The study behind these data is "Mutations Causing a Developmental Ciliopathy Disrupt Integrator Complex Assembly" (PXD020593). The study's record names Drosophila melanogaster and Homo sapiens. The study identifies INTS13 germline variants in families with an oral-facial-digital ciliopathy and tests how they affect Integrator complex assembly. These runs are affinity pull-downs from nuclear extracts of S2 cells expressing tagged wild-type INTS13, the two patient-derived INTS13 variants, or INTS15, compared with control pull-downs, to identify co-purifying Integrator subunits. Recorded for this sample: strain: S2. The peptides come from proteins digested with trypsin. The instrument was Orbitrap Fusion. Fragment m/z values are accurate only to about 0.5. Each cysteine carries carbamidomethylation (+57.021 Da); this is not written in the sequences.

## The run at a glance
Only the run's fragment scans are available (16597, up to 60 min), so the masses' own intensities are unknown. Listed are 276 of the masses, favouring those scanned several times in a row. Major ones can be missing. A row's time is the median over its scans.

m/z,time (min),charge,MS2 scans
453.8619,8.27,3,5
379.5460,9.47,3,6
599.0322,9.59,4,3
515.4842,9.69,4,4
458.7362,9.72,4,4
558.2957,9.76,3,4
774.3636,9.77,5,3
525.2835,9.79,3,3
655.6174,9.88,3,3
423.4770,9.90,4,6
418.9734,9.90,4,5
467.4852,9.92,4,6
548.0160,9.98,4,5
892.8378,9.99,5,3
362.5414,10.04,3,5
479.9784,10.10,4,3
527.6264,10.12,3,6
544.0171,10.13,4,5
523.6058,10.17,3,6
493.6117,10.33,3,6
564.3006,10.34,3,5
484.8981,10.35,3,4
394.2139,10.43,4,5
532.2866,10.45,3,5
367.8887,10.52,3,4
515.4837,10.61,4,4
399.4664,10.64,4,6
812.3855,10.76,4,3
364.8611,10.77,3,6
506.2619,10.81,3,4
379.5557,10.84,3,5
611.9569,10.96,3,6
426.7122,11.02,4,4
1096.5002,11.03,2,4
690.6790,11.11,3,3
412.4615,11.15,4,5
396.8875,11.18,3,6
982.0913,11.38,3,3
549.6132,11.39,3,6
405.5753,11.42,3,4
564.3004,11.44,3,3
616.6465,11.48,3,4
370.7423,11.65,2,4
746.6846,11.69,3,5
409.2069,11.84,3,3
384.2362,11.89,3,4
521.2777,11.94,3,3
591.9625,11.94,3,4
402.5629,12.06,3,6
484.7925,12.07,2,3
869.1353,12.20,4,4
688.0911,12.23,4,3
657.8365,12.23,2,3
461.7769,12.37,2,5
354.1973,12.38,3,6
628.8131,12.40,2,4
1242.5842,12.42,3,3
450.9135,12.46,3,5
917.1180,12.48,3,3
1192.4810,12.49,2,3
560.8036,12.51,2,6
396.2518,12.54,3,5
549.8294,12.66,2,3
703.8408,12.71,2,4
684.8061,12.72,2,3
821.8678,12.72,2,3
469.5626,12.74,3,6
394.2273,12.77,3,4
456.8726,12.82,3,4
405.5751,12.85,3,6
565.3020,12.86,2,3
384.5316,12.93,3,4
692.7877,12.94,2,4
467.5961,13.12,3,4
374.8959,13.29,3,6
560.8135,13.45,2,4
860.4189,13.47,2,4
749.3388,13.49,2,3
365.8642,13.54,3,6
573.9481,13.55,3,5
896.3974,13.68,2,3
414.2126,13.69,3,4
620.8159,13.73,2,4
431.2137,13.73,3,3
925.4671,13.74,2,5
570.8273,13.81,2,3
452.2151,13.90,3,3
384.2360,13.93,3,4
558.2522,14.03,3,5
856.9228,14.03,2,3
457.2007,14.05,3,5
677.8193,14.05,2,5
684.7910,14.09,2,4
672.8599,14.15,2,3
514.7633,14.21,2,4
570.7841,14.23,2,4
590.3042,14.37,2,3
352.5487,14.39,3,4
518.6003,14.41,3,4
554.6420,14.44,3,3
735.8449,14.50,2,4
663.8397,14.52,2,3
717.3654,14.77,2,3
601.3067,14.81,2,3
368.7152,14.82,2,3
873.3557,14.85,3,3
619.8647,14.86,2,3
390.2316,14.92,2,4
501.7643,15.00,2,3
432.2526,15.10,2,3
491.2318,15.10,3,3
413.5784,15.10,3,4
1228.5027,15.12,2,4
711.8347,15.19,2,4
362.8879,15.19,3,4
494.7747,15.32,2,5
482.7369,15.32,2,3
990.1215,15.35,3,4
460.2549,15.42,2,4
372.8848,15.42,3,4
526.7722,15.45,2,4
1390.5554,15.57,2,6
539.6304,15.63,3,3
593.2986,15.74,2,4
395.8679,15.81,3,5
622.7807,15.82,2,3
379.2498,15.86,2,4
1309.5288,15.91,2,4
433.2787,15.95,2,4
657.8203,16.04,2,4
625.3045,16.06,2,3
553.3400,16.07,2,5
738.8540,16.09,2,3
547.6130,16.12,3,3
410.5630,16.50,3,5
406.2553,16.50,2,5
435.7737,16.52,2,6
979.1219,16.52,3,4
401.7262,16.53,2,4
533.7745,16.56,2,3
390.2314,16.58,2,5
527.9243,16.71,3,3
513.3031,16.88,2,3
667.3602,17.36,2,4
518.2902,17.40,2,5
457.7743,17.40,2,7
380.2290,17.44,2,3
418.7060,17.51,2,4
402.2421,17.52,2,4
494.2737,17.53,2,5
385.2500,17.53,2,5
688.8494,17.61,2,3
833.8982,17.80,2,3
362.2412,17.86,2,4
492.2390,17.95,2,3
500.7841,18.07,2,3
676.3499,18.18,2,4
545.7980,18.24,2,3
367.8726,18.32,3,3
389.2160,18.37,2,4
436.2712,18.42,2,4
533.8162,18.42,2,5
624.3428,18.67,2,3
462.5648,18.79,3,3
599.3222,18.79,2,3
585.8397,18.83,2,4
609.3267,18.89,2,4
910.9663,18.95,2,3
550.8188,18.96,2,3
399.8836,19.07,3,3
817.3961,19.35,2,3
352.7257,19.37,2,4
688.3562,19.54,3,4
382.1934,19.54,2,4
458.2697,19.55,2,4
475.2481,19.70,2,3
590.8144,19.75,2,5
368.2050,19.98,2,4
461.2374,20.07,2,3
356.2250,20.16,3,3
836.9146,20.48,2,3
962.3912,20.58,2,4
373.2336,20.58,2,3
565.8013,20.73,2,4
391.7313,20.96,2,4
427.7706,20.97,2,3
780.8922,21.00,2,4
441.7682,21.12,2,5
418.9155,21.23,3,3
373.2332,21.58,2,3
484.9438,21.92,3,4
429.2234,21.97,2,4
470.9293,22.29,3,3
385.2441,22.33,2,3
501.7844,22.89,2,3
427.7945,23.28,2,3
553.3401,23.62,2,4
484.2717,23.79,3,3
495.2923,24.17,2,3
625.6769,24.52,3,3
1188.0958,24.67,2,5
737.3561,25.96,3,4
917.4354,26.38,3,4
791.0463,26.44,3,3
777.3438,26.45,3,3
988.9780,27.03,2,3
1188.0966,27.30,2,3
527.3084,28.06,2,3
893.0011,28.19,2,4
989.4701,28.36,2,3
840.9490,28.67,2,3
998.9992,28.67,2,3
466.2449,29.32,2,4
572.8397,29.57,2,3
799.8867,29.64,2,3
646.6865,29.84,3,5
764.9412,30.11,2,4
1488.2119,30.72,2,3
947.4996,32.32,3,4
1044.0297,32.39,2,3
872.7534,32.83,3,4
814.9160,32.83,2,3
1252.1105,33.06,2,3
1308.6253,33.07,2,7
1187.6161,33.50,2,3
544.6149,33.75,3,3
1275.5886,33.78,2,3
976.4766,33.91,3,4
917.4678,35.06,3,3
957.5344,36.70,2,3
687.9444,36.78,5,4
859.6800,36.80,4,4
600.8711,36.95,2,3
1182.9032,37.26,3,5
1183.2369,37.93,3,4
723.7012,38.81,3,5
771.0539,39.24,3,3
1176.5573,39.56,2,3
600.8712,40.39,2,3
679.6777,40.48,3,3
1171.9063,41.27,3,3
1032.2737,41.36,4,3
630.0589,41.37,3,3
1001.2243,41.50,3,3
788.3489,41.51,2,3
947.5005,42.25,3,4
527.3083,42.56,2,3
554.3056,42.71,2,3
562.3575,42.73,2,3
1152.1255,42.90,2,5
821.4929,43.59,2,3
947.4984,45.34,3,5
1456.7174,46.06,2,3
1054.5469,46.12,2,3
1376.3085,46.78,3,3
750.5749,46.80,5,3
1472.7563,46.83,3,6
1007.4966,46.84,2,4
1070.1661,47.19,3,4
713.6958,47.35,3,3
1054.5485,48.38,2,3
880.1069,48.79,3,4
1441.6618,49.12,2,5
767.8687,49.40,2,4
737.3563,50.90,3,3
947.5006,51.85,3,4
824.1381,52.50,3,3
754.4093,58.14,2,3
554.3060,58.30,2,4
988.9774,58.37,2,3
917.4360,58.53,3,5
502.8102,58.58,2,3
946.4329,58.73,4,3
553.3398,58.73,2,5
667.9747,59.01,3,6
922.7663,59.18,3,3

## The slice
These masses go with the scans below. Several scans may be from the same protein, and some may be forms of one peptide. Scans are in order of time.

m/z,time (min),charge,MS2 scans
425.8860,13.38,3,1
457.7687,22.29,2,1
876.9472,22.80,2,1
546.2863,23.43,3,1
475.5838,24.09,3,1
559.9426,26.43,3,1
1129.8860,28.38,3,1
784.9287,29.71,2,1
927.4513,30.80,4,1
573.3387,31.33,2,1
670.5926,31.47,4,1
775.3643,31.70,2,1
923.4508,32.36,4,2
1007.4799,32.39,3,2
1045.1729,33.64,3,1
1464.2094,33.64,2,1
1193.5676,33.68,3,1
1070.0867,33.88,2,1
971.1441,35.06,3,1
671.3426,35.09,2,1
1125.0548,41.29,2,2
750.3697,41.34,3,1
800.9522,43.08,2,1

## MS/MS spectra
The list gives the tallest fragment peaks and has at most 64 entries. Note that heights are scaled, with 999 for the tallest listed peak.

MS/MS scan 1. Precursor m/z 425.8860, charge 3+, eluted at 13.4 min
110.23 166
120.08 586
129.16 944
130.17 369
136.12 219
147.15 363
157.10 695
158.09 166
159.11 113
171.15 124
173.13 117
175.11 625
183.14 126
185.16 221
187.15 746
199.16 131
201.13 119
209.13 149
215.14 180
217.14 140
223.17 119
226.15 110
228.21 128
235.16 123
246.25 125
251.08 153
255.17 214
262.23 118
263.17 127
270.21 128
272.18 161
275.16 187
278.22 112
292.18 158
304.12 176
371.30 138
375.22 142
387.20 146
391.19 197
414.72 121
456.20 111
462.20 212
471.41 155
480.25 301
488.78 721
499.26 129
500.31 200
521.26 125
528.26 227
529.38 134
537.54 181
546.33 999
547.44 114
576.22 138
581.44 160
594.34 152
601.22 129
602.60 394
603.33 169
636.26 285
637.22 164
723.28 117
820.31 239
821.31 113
Fragment ions: y9++ 546.33, y8++ 488.78, a2+ or y1-H2O+ 157.10, y1+ 175.11, imm(F) 120.08, y10++ 602.60, y7+ 820.31, b2+ 185.16, y4+ 462.20, y3+ 391.19, y2+ 304.12, a3+ 272.18, y5+ 576.22, y6+ 723.28, y7+ M+1 821.31, b4+ 456.20
Top hit: ALDRPFNASER
Assignment confidence: confident, 99%
From: LD01461p (CG17014, Q95RY2)

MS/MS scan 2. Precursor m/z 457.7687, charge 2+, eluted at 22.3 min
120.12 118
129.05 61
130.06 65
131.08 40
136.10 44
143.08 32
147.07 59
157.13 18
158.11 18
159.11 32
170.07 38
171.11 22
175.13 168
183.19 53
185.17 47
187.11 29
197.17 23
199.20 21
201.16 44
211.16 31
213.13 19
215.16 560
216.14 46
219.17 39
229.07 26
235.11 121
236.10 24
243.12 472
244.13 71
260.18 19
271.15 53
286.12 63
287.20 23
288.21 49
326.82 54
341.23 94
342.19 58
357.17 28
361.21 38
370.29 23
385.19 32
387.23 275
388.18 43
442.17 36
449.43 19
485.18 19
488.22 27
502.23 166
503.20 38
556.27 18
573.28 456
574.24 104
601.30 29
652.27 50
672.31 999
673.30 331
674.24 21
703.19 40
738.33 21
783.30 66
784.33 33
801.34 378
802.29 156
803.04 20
Fragment ions: y6+ 672.31, a2+ 215.16, b2+ 243.12, y5+ 573.28, y7+ 801.34, y6+ M+1 673.30, y3+ 387.23, y1+ 175.13, y4+ 502.23, y7+ M+1 802.29, y5+ M+1 574.24, y7-H2O+ 783.30, b3+ 342.19, y2-NH3+ 271.15, y2+ 288.21, y3+ M+1 388.18, y4+ M+1 503.20, a4+ 385.19, y3-NH3+ 370.29, y4-NH3+ 485.18, y5-NH3+ 556.27
Top hit: IEVADVLR
Assignment confidence: confident, 99%
From: BRMS1 transcriptional repressor (Brms1, Q9VYI2)

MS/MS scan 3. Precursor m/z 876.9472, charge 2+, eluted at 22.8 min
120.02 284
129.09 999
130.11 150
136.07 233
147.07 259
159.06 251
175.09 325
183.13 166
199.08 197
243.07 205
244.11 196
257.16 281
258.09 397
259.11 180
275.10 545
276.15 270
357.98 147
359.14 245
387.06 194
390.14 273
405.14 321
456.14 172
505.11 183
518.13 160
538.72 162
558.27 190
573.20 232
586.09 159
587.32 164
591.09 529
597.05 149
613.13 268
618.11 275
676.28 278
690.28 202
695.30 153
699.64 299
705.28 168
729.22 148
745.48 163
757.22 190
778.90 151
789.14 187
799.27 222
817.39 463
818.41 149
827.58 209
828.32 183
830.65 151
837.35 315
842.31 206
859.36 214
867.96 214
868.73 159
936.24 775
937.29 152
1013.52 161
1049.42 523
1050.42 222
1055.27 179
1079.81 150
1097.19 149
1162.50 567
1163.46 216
Fragment ions: y1-H2O+ 129.09, y8+ 936.24, y10+ 1162.50, y2+ 275.10, b5+ 591.09, y9+ 1049.42, b7+ 817.39, b2-H2O+ 258.09, b3+ 405.14, imm(F) 120.02, y2-H2O+ 257.16, a6+ 676.28, y5+ 618.11, y3+ 390.14, b2+ 276.15, y1+ 147.07, b5-H2O+ 573.20, y9+ M+1 1050.42, y10+ M+1 1163.46, precursor-H2O++ 867.96, b3-H2O+ 387.06, y4+ 505.11, y8+ M+1 937.29, b7+ M+1 818.41
Top hit: KFESVLLGCTLDDQK
Assignment confidence: confident, 99%
From: LD01461p (CG17014, Q95RY2)

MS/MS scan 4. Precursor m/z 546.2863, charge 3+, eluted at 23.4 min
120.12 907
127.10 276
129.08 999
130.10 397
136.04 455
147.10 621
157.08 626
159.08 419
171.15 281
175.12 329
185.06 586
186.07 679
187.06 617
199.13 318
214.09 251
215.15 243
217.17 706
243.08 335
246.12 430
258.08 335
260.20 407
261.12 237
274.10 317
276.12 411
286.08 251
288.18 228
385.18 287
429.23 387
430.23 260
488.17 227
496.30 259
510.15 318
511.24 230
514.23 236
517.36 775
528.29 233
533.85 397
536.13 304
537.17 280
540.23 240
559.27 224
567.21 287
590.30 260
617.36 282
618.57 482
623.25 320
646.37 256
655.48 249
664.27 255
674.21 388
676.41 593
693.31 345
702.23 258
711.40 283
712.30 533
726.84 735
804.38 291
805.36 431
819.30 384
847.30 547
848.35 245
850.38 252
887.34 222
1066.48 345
Fragment ions: y1-H2O+ 129.08, imm(F) 120.12, y14+++ 517.36, y13++ 726.84, a2+ 157.08, y1+ 147.10, y12++ 676.41, b2+ 185.06, y2+ 260.20, y9++ 533.85, y9+ 1066.48, a3+ 258.08, y4+ 536.13, b8-H2O++ 385.18, y10++ 590.30, y5-H2O+ 646.37, y5+ 664.27, y7+ 850.38, b3+ 286.08, precursor-H2O+++ 540.23
Top hit: SPTDGLTDSVKFELK
Assignment confidence: confident, 99%
From: Uncharacterized protein (CG12608, C5I7R2)

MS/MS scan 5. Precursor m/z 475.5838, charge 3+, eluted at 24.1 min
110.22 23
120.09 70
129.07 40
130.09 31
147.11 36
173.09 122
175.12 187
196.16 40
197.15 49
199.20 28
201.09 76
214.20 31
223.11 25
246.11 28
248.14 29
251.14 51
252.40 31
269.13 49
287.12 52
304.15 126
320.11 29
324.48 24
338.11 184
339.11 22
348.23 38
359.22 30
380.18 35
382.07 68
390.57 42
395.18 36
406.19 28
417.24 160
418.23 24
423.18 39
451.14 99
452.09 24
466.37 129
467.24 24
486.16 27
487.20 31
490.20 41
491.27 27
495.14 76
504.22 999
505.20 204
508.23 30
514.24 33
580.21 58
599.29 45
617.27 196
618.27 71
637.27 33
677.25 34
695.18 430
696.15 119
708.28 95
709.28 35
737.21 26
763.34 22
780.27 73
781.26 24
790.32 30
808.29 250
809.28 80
Fragment ions: y4+ 504.22, b6+ 695.18, b7+ 808.29, y4+ M+1 505.20, y5+ 617.27, y1+ 175.12, b3+ 338.11, y3+ 417.24, y2+ 304.15, a2+ 173.09, b6+ M+1 696.15, b4+ 451.14, b7+ M+1 809.28, b2+ 201.09, y5+ M+1 618.27, b5+ 580.21, y2-NH3+ 287.12, y5-H2O+ 599.29, b7-H2O+ 790.32, b3-H2O+ 320.11, y4-H2O+ 486.16, b4+ M+1 452.09, y3+ M+1 418.23
Top hit: AEHIEDLLSLER
Assignment confidence: confident, 99%
From: BRMS1 transcriptional repressor (Brms1, Q9VYI2)

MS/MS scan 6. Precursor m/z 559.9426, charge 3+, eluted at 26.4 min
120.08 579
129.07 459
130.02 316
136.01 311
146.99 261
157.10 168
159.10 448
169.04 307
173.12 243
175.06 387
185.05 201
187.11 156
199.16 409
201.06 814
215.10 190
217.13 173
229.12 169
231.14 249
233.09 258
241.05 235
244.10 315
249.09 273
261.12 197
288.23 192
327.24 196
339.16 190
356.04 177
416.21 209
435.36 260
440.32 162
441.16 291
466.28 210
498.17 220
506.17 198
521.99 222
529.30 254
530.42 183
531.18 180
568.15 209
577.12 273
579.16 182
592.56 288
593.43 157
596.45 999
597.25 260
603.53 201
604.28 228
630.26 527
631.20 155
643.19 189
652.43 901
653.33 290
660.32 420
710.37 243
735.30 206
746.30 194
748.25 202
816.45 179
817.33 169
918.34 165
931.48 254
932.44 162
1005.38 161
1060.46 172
Fragment ions: y9++ 596.45, y5+ 630.26, y1-H2O+ 129.07, imm(W) 159.10, y1+ 146.99, y4+ 529.30, y7+ 931.48, y11++ 710.37, b2-H2O+ 241.05, y7++ 466.28, y3+ 416.21, y6+ 816.45, b3-H2O+ 356.04, y8+ 1060.46, y7+ M+1 932.44, y5+ M+1 631.20
Top hit: EEDIMEDWTIIRK
Assignment confidence: confident, 99%
From: BRMS1 transcriptional repressor (Brms1, Q9VYI2)

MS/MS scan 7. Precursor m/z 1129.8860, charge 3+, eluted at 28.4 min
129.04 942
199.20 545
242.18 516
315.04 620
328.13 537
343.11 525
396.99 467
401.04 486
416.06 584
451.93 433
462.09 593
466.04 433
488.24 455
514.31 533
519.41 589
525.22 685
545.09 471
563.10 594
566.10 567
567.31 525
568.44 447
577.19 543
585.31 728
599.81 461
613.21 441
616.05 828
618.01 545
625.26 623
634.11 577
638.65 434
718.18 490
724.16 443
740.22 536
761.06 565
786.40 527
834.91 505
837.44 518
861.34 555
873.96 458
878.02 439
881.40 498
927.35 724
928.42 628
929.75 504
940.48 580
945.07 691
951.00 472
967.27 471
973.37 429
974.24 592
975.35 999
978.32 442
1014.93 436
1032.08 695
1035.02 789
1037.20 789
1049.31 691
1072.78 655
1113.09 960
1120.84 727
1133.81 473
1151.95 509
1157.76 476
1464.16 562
Fragment ions: b2+ 129.04, y17++ 927.35, y9+ 1049.31, y5+ 625.26, b4+ 315.04, b6+ 563.10, b5+ 462.09, b10+ 974.24, b7+ 634.11, y27++ 1464.16, b9+ 861.34, y3+ 328.13, y6+ 740.22, y21++ 1157.76, y16+++ 599.81
Top hit: GAADFTAQVIVLNHPGQIANGYTPVLDCHTAH
Assignment confidence: probable, 90%
From: Elongation factor 1-alpha 1 (eEF1alpha1, P08736) (or a close relative)

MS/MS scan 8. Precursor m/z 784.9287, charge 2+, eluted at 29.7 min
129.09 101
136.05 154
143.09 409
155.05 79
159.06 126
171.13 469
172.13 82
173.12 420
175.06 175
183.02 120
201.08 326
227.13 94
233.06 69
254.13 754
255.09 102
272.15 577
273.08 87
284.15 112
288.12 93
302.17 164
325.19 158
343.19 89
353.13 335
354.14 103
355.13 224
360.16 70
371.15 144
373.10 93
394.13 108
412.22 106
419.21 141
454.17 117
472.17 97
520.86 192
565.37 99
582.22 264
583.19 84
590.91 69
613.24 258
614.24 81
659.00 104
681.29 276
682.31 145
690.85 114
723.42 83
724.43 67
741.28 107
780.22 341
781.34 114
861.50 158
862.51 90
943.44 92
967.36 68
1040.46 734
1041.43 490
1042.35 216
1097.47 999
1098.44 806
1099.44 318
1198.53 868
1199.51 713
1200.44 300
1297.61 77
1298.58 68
Fragment ions: y9+ 1097.47, y10+ 1198.53, y9+ M+1 1098.44, b3-H2O+ 254.13, y8+ 1040.46, y10+ M+1 1199.51, b3+ 272.15, y8+ M+1 1041.43, b2+ 171.13, a2+ 143.09, y6+ 780.22, b4-H2O+ 353.13, y5+ 681.29, y4+ 582.22, y8++ 520.86, y1+ 175.06, imm(Y) 136.05, y5+ M+1 682.31, b4+ 371.15, y3+ 419.21, b5-H2O+ 454.17, y6+ M+1 781.34, b4-H2O+ M+1 354.14, b5+ 472.17, y2+ 288.12, y7+ 943.44, a4+ 343.19, y4+ M+1 583.19, y11+ 1297.61, y10-H2O++ 590.91, y11+ M+1 1298.58
Top hit: AVTVTGPYVVYMLR
Assignment confidence: confident, 99%
From: BRMS1 transcriptional repressor (Brms1, Q9VYI2)

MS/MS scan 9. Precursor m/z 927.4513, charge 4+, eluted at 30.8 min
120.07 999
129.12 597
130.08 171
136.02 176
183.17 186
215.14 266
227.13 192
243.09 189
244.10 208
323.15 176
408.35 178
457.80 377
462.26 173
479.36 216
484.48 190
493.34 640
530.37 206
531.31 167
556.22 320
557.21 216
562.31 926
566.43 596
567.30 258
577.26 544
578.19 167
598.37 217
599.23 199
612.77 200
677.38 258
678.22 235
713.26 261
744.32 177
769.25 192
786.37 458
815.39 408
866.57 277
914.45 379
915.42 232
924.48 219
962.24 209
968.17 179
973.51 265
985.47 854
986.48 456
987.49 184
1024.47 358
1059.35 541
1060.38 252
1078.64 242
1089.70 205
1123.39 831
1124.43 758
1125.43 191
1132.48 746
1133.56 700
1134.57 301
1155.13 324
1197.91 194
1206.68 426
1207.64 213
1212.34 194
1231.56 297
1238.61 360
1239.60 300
Fragment ions: imm(F) 120.07, y9++ 562.31, b10+ 985.47, y9+ 1123.39, b11+ 1132.48, b10++ 493.34, y1-H2O+ 129.12, y4+ 577.26, b10+ M+1 986.48, b8+ 815.39, b9+ 914.45, b9++ 457.80, y21++ 1238.61, b12+ 1231.56, b9+ M+1 915.42, y16++ 968.17, b8++ 408.35, b7+ 744.32, imm(Y) 136.02, b4+ 462.26, y4+ M+1 578.19
Top hit: KIGYNPAAVAFVPISGWHGDNM(ox)LEPSTNM(ox)PWFK
Assignment confidence: probable, 90%
From: Elongation factor 1-alpha 1 (eEF1alpha1, P08736)

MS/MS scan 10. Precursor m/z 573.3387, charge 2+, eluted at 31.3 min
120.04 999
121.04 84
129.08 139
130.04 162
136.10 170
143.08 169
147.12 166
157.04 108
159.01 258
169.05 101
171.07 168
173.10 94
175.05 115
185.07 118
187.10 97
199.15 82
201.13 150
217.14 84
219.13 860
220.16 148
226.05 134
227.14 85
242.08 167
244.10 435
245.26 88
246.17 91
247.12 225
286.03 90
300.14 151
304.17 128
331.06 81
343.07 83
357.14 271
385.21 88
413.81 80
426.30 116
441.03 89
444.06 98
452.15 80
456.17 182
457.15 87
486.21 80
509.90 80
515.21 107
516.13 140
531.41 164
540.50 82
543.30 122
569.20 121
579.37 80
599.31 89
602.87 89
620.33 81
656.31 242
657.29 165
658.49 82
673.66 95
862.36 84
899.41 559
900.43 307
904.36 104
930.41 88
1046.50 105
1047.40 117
Fragment ions: imm(F) 120.04, a2+ 219.13, y8+ 899.41, y2+ 244.10, y8+ M+1 900.43, y3+ 357.14, imm(W) 159.01, y6+ 656.31, b2+ 247.12, y4+ 456.17, y1+ 147.12, y1-NH3+ 130.04, y1-H2O+ 129.08, y2-H2O+ 226.05, b3+ 304.17, y5+ 569.20, y9+ 1046.50, b3-H2O+ 286.03
Top hit: VFGWSIVLPK
Assignment confidence: confident, 99%
From: WD repeat-containing protein 37 (Wdr37, Q9VE73)

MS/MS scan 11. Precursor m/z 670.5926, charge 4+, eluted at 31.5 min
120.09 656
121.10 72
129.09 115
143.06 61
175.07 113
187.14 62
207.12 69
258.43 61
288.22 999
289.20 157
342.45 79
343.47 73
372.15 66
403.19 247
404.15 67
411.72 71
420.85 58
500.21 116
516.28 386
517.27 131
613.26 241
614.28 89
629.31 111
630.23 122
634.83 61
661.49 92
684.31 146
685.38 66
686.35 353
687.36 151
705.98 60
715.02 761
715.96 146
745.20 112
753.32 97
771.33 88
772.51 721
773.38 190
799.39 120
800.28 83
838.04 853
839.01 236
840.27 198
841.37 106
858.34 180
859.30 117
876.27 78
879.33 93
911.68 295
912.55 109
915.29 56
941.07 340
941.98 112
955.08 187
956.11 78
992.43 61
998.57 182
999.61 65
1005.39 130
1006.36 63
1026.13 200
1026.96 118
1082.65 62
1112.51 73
Fragment ions: y2+ 288.22, y14++ 838.04, y12++ 715.02, y13++ 772.51, imm(F) 120.09, y4+ 516.28, y6+ 686.35, b16++ 941.07, y15++ 911.68, y3+ 403.19, b5+ 613.26, b18++ 1026.13, y16++ 955.08, y17++ 998.57, b8+ 858.34, y6+ M+1 687.36, b6+ 684.31, y4+ M+1 517.27, b9+ 1005.39, y7+ 799.39, b8+ M+1 859.30, b4+ 500.21, y1+ 175.07, y5+ 629.31, b7-H2O+ 753.32, b5+ M+1 614.28, b7+ 771.33, y10+ 1112.51, y3+ M+1 404.15, b6+ M+1 685.38, b9+ M+1 1006.36, b19++ 1082.65, y11++ 634.83
Top hit: KLEEIASSFMDCRPTDLGLLDLR
Assignment confidence: confident, 99%
From: Uncharacterized protein (CG12608, C5I7R2)

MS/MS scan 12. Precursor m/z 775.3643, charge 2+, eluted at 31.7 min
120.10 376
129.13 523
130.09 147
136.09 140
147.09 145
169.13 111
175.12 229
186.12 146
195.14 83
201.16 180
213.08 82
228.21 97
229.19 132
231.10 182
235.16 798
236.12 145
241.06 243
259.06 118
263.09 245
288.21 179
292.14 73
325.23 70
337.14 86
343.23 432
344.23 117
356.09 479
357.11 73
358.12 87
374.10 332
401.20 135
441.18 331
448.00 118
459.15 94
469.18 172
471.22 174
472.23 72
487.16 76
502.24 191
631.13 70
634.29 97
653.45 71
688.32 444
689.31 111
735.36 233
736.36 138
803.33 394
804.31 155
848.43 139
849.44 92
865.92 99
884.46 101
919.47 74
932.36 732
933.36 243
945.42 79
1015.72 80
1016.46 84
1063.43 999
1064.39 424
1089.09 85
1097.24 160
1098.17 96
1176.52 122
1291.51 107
Compared with scan 6, the neutral mass is about 128.09 Da lighter. Moved by the same mass: that scan's y3+ to 288.21 (y2+ here), y4+ to 401.20 (y3+ here), y5+ to 502.24 (y4+ here), y6+ to 688.32 (y5+ here), y7+ to 803.33 (y6+ here).
Fragment ions: y8+ 1063.43, y7+ 932.36, b3-H2O+ 356.09, y5+ 688.32, y8+ M+1 1064.39, y6+ 803.33, b3+ 374.10, y7+ M+1 933.36, b2-H2O+ 241.06, y1+ 175.12, y4+ 502.24, a2+ 231.10, y2+ 288.21, b4-H2O+ 469.18, y6+ M+1 804.31, y3+ 401.20, y9+ 1176.52, b2+ 259.06, y5+ M+1 689.31, y10+ 1291.51, a4+ 459.15, b4+ 487.16, b3-H2O+ M+1 357.11
Top hit: EEDIMEDWTIIR
Assignment confidence: confident, 99%
From: BRMS1 transcriptional repressor (Brms1, Q9VYI2)

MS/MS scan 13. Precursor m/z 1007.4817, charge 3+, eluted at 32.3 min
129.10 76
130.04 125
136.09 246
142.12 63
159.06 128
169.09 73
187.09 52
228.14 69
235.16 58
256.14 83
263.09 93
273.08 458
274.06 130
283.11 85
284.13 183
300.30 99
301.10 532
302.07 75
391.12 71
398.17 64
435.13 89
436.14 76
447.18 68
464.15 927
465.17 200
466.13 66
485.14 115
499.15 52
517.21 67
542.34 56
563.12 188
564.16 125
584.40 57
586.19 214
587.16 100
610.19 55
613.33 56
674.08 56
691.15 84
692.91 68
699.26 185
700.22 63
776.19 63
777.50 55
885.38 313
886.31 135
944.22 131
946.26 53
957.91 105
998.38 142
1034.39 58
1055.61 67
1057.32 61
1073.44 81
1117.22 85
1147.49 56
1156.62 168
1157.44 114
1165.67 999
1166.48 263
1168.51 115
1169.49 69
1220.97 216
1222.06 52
Fragment ions: y22++ 1165.67, b3+ 464.15, b2+ 301.10, a2+ 273.08, y7+ 885.38, imm(Y) 136.09, y23-NH3++ or y23-H2O++ 1220.97, y5+ 586.19, b3+ M+1 465.17, b4+ 563.12, y6+ 699.26, y2+ 284.13, y22-H2O++ 1156.62, y8+ 998.38, y7+ M+1 886.31, imm(W) 159.06, y1-NH3+ 130.04, y10+ 1168.51, y4+ 485.14, y18++ 957.91, y5+ M+1 587.16, b2-H2O+ 283.11, y21++ 1117.22, b5+ 691.15, y20++ 1073.44, y1-H2O+ 129.10, y10+ M+1 1169.49, y12++ 692.91, y3+ 398.17, y6+ M+1 700.22, b18-H2O++ 946.26
Top hit: NWYVQPSCATSGDGLSEGLIWLTSNHK
Assignment confidence: confident, 99%
From: ADP-ribosylation factor 6 (Arf6, P40946)

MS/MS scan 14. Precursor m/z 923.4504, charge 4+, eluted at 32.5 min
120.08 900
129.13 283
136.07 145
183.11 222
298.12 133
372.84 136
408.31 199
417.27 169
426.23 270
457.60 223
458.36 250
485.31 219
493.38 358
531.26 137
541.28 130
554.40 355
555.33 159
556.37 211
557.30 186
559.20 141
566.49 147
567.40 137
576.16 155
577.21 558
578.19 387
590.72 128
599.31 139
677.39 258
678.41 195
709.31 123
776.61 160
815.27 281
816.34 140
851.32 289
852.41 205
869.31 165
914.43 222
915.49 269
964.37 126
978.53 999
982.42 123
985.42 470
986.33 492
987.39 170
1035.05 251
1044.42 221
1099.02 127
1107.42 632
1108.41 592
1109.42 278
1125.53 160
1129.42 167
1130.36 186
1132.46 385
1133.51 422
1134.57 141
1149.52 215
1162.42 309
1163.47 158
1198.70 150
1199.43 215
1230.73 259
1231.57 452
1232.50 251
Compared with scan 9, this peptide measures about 16.00 Da lighter. Shared peaks include that scan's b8++, b9+, b9++, b10+, b10++, b11+, b12+ and y4+. Shifted by that mass, divided by the ion's charge: that scan's y9+ to 1107.42, y9++ to 554.40, y21++ to 1230.73.
Fragment ions: imm(F) 120.08, y9+ 1107.42, y4+ 577.21, b10+ 985.42, b12+ 1231.57, b31+++ 1133.51, b11+ 1132.46, b10++ 493.38, y9++ 554.40, b22-H2O++ 1162.42, b8+ 815.27, y21++ 1230.73, b12+ M+1 1232.50, b9++ 457.60, b9+ 914.43, b8++ 408.31, y19++ 1125.53, b5+ 576.16, imm(Y) 136.07, b5-NH3+ or y4-H2O+ 559.20, b8+ M+1 816.34, b7++ 372.84
Top hit: KIGYNPAAVAFVPISGWHGDNM(ox)LEPSTNMPWFK
Assignment confidence: probable, 90%
From: Elongation factor 1-alpha 1 (eEF1alpha1, P08736)

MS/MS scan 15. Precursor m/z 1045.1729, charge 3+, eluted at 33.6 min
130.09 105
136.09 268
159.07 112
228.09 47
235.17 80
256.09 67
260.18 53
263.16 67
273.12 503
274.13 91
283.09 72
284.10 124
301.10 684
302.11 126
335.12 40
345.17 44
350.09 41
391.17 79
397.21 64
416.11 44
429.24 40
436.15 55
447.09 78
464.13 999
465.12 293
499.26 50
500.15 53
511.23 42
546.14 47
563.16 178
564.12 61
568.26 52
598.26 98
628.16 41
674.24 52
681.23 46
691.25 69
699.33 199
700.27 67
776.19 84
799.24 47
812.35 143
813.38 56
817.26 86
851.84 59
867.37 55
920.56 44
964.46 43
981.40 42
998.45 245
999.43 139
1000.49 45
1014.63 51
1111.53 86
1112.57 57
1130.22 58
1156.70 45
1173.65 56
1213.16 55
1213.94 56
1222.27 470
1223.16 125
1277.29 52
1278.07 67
Compared with scan 13, the neutral mass is about 113.07 Da heavier. The peaks in common include that scan's b2+, b3+, b4+ and b5+. Shifted by that mass: scan 13's y2+ to 397.21 (y3+ here), y3+ to 511.23 (y4+ here), y4+ to 598.26 (y5+ here), y5+ to 699.33 (y6+ here), y6+ to 812.35 (y7+ here).
Fragment ions: b3+ 464.13, b2+ 301.10, a2+ 273.12, y23++ 1222.27, b3+ M+1 465.12, imm(Y) 136.09, y8+ 998.45, y6+ 699.33, b4+ 563.16, y7+ 812.35, y8+ M+1 999.43, b2-NH3+ 284.10, imm(W) 159.07, y5+ 598.26, y9+ 1111.53, b3-NH3+ 447.09, b2-H2O+ 283.09, b5+ 691.25, y4++ 256.09, y6+ M+1 700.27, y3+ 397.21, b4+ M+1 564.12, y21++ 1130.22, y9+ M+1 1112.57, y7+ M+1 813.38, y22++ 1173.65, a3+ 436.15, y2+ 260.18, b5-NH3+ 674.24, y19++ 1014.63, b4-NH3+ 546.14, y6-H2O+ 681.23, y17++ 920.56, y8-NH3+ 981.40, y4+ 511.23, y6++ 350.09
Top hit: NWYVQPSCATSGDGLSEGLIWLTSNHKL
Assignment confidence: confident, 99%
From: ADP-ribosylation factor 6 (Arf6, P40946)

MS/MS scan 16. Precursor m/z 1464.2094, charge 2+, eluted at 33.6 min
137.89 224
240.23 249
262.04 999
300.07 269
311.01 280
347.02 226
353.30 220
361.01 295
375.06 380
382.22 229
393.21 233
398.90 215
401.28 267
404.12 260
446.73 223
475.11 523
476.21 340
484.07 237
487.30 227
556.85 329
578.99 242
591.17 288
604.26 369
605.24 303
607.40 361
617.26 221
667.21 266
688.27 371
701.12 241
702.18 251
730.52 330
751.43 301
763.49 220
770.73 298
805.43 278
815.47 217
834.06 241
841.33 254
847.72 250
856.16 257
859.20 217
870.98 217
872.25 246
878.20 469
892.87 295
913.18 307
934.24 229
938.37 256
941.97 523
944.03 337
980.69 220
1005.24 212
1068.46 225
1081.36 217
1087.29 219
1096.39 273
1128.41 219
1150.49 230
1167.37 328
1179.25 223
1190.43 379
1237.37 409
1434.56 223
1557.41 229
Fragment ions: b2+ 262.04, y5+ 475.11, y13+ 1237.37, b3+ 375.06, y6+ 604.26, a11+ 1167.37, y7+ 751.43, y4+ 404.12, y3+ or a3+ 347.02, b6-NH3+ 617.26
Top hit: NM(ox)ITGTSQADCAVLIVAAGTGEFEAGISK
Assignment confidence: probable, 90%
From: Elongation factor 1-alpha 1 (eEF1alpha1, P08736) (or a close relative)

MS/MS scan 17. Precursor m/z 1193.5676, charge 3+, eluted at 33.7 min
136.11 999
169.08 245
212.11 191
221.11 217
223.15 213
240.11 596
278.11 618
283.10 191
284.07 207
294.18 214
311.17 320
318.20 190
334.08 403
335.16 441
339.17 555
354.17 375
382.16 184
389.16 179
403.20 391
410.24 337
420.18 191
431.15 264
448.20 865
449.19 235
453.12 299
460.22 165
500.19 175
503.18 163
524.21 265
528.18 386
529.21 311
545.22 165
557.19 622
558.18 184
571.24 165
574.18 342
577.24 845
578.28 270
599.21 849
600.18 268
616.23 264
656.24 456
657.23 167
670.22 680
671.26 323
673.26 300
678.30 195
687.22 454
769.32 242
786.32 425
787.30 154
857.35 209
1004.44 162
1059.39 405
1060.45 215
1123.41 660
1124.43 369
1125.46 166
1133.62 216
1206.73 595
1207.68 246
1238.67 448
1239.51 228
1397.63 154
Compared with scan 9, this peptide measures about 128.10 Da lighter. Shared peaks include that scan's y4+, y9+ and y21++. Shifted by that mass: that scan's b4+ to 334.08 (b3+ here), b7+ to 616.23 (b6+ here), b8+ to 687.22 (b7+ here), b9+ to 786.32 (b8+ here), b10+ to 857.35 (b9+ here).
Fragment ions: imm(Y) 136.11, b4+ 448.20, b6-NH3+ 599.21, y4+ 577.24, b7-NH3+ 670.22, y9+ 1123.41, b7+ 687.22, y21++ 1238.67, b8+ 786.32, b3+ 334.08, b5-NH3+ 528.18, y9+ M+1 1124.43, b7-NH3+ M+1 671.26, y4+ M+1 578.28, b6-NH3+ M+1 600.18, b6+ 616.23, b4-NH3+ 431.15, b8-NH3+ 769.32, b4+ M+1 449.19, y19++ 1133.62, y2+ 294.18, b9+ 857.35, b5+ 545.22, b10+ 1004.44, y24++ 1397.63, b8+ M+1 787.30
Top hit: IGYNPAAVAFVPISGWHGDNM(ox)LEPSTNM(ox)PWFK
Assignment confidence: probable, 90%
From: Elongation factor 1-alpha 1 (eEF1alpha1, P08736)

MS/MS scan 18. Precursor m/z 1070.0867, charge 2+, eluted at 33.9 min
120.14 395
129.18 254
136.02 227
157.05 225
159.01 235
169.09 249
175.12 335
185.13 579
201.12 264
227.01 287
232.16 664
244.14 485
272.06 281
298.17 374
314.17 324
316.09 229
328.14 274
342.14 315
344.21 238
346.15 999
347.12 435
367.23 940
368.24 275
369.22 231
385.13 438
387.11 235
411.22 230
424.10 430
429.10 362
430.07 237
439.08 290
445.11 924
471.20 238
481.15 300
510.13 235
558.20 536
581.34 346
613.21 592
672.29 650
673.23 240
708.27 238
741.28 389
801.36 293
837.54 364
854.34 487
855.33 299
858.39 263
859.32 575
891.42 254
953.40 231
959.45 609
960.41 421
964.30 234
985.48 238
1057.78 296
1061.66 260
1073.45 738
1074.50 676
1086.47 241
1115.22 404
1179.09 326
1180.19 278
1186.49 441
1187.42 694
Fragment ions: y3+ 346.15, b4-H2O+ 367.23, y4+ 445.11, y9+ 1073.45, y2+ 232.16, y6+ 672.29, y8+ 959.45, b2+ 185.13, y5+ 558.20, b9+ 854.34, y10+ 1186.49, b4+ 385.13, y8+ M+1 960.41, b3+ 298.17, y1+ 175.12, b9+ M+1 855.33, b4-H2O+ M+1 368.24, y3-H2O+ 328.14, y7+ 858.39, y6+ M+1 673.23, b8-H2O+ 708.27, imm(W) 159.01, b10+ 953.40, a2+ or y1-H2O+ 157.05
Top hit: LALSLGGNQVLNTWNLVNGR
Assignment confidence: confident, 99%
From: Uncharacterized protein (CG12608, C5I7R2)

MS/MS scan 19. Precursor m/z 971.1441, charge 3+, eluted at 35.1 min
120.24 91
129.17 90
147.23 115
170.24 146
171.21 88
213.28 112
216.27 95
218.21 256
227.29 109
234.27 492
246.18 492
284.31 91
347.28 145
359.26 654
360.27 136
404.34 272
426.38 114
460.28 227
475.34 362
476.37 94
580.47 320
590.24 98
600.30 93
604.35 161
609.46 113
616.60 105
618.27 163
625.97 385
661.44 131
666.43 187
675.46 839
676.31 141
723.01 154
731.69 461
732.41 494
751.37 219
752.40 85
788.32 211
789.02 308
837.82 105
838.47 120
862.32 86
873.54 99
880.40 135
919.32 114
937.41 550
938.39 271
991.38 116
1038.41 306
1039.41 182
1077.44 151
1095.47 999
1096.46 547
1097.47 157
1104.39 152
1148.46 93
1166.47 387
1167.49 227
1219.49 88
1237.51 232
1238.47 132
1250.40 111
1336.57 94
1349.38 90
Compared with scan 16, this peptide measures about 15.99 Da lighter. Shared peaks include scan 16's y4+, y5+, y6+, y7+ and y13+. Moved by the same mass: scan 16's b2+ to 246.18, b3+ to 359.26.
Fragment ions: y11+ 1095.47, b13++ 675.46, b3+ 359.26, y9+ 937.41, y11+ M+1 1096.46, y2+ 234.27, b2+ 246.18, b14++ 731.69, y12+ 1166.47, b12++ 625.97, y5+ 475.34, y10+ 1038.41, y4+ 404.34, y9+ M+1 938.39, a2+ 218.21, y13+ 1237.51, b4+ 460.28, y12+ M+1 1167.49, y7+ 751.37, b15++ 788.32, y10+ M+1 1039.41, b6+ 618.27, y6+ 604.35, b14-H2O++ 723.01, y22++ 1104.39, y11-H2O+ 1077.44, y3+ 347.28, b3+ M+1 360.27, y8+ 880.40, y13+ M+1 1238.47, y1+ 147.23, b12+ 1250.40, b16++ 837.82, b17++ 873.54, a6+ or b11++ 590.24, y5+ M+1 476.37, y14+ 1336.57, b6-H2O+ 600.30, imm(F) 120.24, y1-H2O+ 129.17, b24++ or y13-H2O+ 1219.49, y7+ M+1 752.40
Top hit: NMITGTSQADCAVLIVAAGTGEFEAGISK
Assignment confidence: confident, 99%
From: Elongation factor 1-alpha 1 (eEF1alpha1, P08736) (or a close relative)

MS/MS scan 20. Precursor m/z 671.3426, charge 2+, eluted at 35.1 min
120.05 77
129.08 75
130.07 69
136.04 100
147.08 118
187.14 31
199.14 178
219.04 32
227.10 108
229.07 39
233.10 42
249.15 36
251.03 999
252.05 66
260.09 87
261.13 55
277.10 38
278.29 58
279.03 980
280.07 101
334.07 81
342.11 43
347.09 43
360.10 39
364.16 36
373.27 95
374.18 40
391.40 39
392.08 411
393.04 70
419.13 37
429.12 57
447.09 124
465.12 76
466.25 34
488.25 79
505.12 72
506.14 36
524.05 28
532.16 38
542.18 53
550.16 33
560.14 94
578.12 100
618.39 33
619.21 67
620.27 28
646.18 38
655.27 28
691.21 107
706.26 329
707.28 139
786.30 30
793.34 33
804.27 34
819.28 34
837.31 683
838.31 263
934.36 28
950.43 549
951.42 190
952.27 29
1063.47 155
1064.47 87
Fragment ions: a2+ 251.03, b2+ 279.03, y7+ 837.31, y8+ 950.43, b3+ 392.08, y6+ 706.26, y7+ M+1 838.31, y8+ M+1 951.42, y9+ 1063.47, y6+ M+1 707.28, y1+ 147.08, imm(Y) 136.04, y3+ 373.27, y2+ 260.09, y9+ M+1 1064.47, y4+ 488.25, y1-H2O+ 129.08, b4+ 505.12, b3+ M+1 393.04, y7++ 419.13, a3+ 364.16, y7-H2O+ 819.28
Top hit: DYLLMSMDLIK
Assignment confidence: confident, 99%
From: LD01461p (CG17014, Q95RY2)

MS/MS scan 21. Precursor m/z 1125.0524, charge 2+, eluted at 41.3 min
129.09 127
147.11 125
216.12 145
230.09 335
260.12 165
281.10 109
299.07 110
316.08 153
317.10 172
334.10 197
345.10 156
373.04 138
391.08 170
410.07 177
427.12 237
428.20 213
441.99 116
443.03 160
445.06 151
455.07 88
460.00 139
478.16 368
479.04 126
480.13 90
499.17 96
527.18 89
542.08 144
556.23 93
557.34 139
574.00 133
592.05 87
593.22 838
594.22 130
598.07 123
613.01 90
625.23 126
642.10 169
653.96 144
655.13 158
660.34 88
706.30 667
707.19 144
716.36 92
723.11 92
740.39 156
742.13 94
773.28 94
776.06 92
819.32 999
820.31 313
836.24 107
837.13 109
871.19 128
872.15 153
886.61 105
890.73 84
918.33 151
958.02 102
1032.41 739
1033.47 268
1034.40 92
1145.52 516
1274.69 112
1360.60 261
Fragment ions: y7+ 819.32, y5+ 593.22, y9+ 1032.41, y6+ 706.30, y10+ 1145.52, y4+ 478.16, b2+ 230.09, y7+ M+1 820.31, y9+ M+1 1033.47, y12+ 1360.60, b4-H2O+ 427.12, b3+ 317.10, y3+ 391.08, y2+ 260.12, b8-NH3+ 872.15, b4+ 445.06, y8+ 918.33, y6+ M+1 707.19, y3-H2O+ 373.04, b5+ 574.00, y5+ M+1 594.22, b8-H2O+ 871.19, y1-H2O+ 129.09, y4+ M+1 479.04, y1+ 147.11, b3-H2O+ 299.07, b7+ 776.06
Top hit: DNSQEDSLSQINVLIDSMIK
Assignment confidence: confident, 99%
From: LD01461p (CG17014, Q95RY2)

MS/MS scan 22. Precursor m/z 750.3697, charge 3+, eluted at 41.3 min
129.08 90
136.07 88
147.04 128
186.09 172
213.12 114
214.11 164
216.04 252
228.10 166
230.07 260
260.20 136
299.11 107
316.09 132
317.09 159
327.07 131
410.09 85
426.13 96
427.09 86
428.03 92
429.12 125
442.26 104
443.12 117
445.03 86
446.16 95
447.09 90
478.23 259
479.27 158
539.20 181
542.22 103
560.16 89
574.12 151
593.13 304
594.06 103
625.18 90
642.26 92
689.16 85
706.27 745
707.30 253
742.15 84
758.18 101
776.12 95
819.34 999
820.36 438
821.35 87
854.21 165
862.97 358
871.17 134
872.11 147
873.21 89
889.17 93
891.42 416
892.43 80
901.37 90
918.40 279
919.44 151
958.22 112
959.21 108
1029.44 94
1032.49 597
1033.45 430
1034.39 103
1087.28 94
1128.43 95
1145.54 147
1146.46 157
The same neutral mass as scan 21, at another charge and at about the same time. Recurring here: that scan's y2+, y4+, y5+, y6+, y7+, y8+, y9+ and y10+.
Fragment ions: y7+ 819.34, y6+ 706.27, y9+ 1032.49, y7+ M+1 820.36, y9+ M+1 1033.45, y5+ 593.13, y8+ 918.40, b2+ 230.07, y4+ 478.23, y6+ M+1 707.30, b3+ 317.09, y8+ M+1 919.44, b5+ 574.12, y10+ 1145.54, y2+ 260.20, y1+ 147.04, y5+ M+1 594.06, b7-H2O+ 758.18, b7+ 776.12, b8+ 889.17, b4-NH3+ 428.03, y8-NH3+ 901.37, b4+ 445.03, b6+ 689.16
Top hit: DNSQEDSLSQINVLIDSMIK
Assignment confidence: confident, 99%
From: LD01461p (CG17014, Q95RY2)

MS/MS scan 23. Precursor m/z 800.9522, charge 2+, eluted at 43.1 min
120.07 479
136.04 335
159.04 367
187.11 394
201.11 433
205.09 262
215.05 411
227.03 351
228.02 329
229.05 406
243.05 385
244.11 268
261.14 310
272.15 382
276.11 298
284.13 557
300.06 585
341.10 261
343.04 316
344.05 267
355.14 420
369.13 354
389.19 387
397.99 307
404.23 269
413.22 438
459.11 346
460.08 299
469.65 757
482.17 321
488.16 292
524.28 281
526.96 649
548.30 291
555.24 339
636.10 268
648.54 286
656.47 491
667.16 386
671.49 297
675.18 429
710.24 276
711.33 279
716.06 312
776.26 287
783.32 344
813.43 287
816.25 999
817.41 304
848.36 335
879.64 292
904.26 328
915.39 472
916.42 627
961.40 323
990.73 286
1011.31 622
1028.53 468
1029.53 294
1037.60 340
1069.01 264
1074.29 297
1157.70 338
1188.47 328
Fragment ions: b3+ 300.06, b4+ 413.22, b2+ 187.11, y3+ 389.19, a3+ 272.15, a2+ 159.04, y7+ 848.36, y10+ 1188.47, y8+ 961.40, y2+ 276.11, y9+ 1074.29, y4+ 488.16
Top hit: DALINLISCLVLEK
Assignment confidence: confident, 99%
From: Receptor mediated endocytosis 8, isoform A (Rme-8, A1Z7S0)

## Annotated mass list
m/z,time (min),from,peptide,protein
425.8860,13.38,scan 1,ALDRPFNASER,LD01461p (Q95RY2)
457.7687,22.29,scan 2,IEVADVLR,Brms1
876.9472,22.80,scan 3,KFESVLLGCTLDDQK,LD01461p (Q95RY2)
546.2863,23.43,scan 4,SPTDGLTDSVKFELK,Uncharacterized protein (C5I7R2)
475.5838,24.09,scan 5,AEHIEDLLSLER,Brms1
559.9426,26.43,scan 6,EEDIMEDWTIIRK,Brms1
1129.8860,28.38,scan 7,GAADFTAQVIVLNHPGQIANGYTPVLDCHTAH,eEF1alpha1 (or a close relative)
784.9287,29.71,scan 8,AVTVTGPYVVYMLR,Brms1
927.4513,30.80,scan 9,KIGYNPAAVAFVPISGWHGDNM(ox)LEPSTNM(ox)PWFK,eEF1alpha1
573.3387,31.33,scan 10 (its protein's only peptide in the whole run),VFGWSIVLPK,Wdr37 (rests on one peptide)
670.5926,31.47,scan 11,KLEEIASSFMDCRPTDLGLLDLR,Uncharacterized protein (C5I7R2)
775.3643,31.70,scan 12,EEDIMEDWTIIR,Brms1
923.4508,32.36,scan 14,KIGYNPAAVAFVPISGWHGDNM(ox)LEPSTNMPWFK,eEF1alpha1
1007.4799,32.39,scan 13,NWYVQPSCATSGDGLSEGLIWLTSNHK,Arf6
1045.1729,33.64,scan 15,NWYVQPSCATSGDGLSEGLIWLTSNHKL,Arf6
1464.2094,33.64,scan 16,NM(ox)ITGTSQADCAVLIVAAGTGEFEAGISK,eEF1alpha1 (or a close relative)
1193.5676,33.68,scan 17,IGYNPAAVAFVPISGWHGDNM(ox)LEPSTNM(ox)PWFK,eEF1alpha1
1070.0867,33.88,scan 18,LALSLGGNQVLNTWNLVNGR,Uncharacterized protein (C5I7R2)
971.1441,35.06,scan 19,NMITGTSQADCAVLIVAAGTGEFEAGISK,eEF1alpha1 (or a close relative)
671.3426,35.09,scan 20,DYLLMSMDLIK,LD01461p (Q95RY2)
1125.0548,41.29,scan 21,DNSQEDSLSQINVLIDSMIK,LD01461p (Q95RY2)
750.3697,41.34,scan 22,DNSQEDSLSQINVLIDSMIK,LD01461p (Q95RY2)
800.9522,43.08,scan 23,DALINLISCLVLEK,Rme-8

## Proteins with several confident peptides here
- Scans 1, 3, 20, 21 and 22: 4 peptides of LD01461p (CG17014, Q95RY2). These scans cover residues 80-90, 117-127, 166-185 and 228-242 of its 262 residues.
- Scans 2, 5, 6, 8 and 12: 5 peptides of BRMS1 transcriptional repressor (Brms1, Q9VYI2). These scans cover residues 57-68, 115-122 and 197-223 of its 259 residues.
- Scans 4, 11 and 18: 3 peptides of Uncharacterized protein (CG12608, C5I7R2). These scans cover residues 24-38, 145-164 and 294-316 of its 443 residues.
- Scans 7, 9, 14, 16, 17 and 19: 4 peptides of Elongation factor 1-alpha 1 (eEF1alpha1, P08736). These scans cover residues 101-129, 180-212 and 336-367 of its 463 residues. 2 of the peptides could also come from a close relative.
- Scans 13 and 15: 2 peptides of ADP-ribosylation factor 6 (Arf6, P40946). These scans cover residues 148-175 of its 175 residues.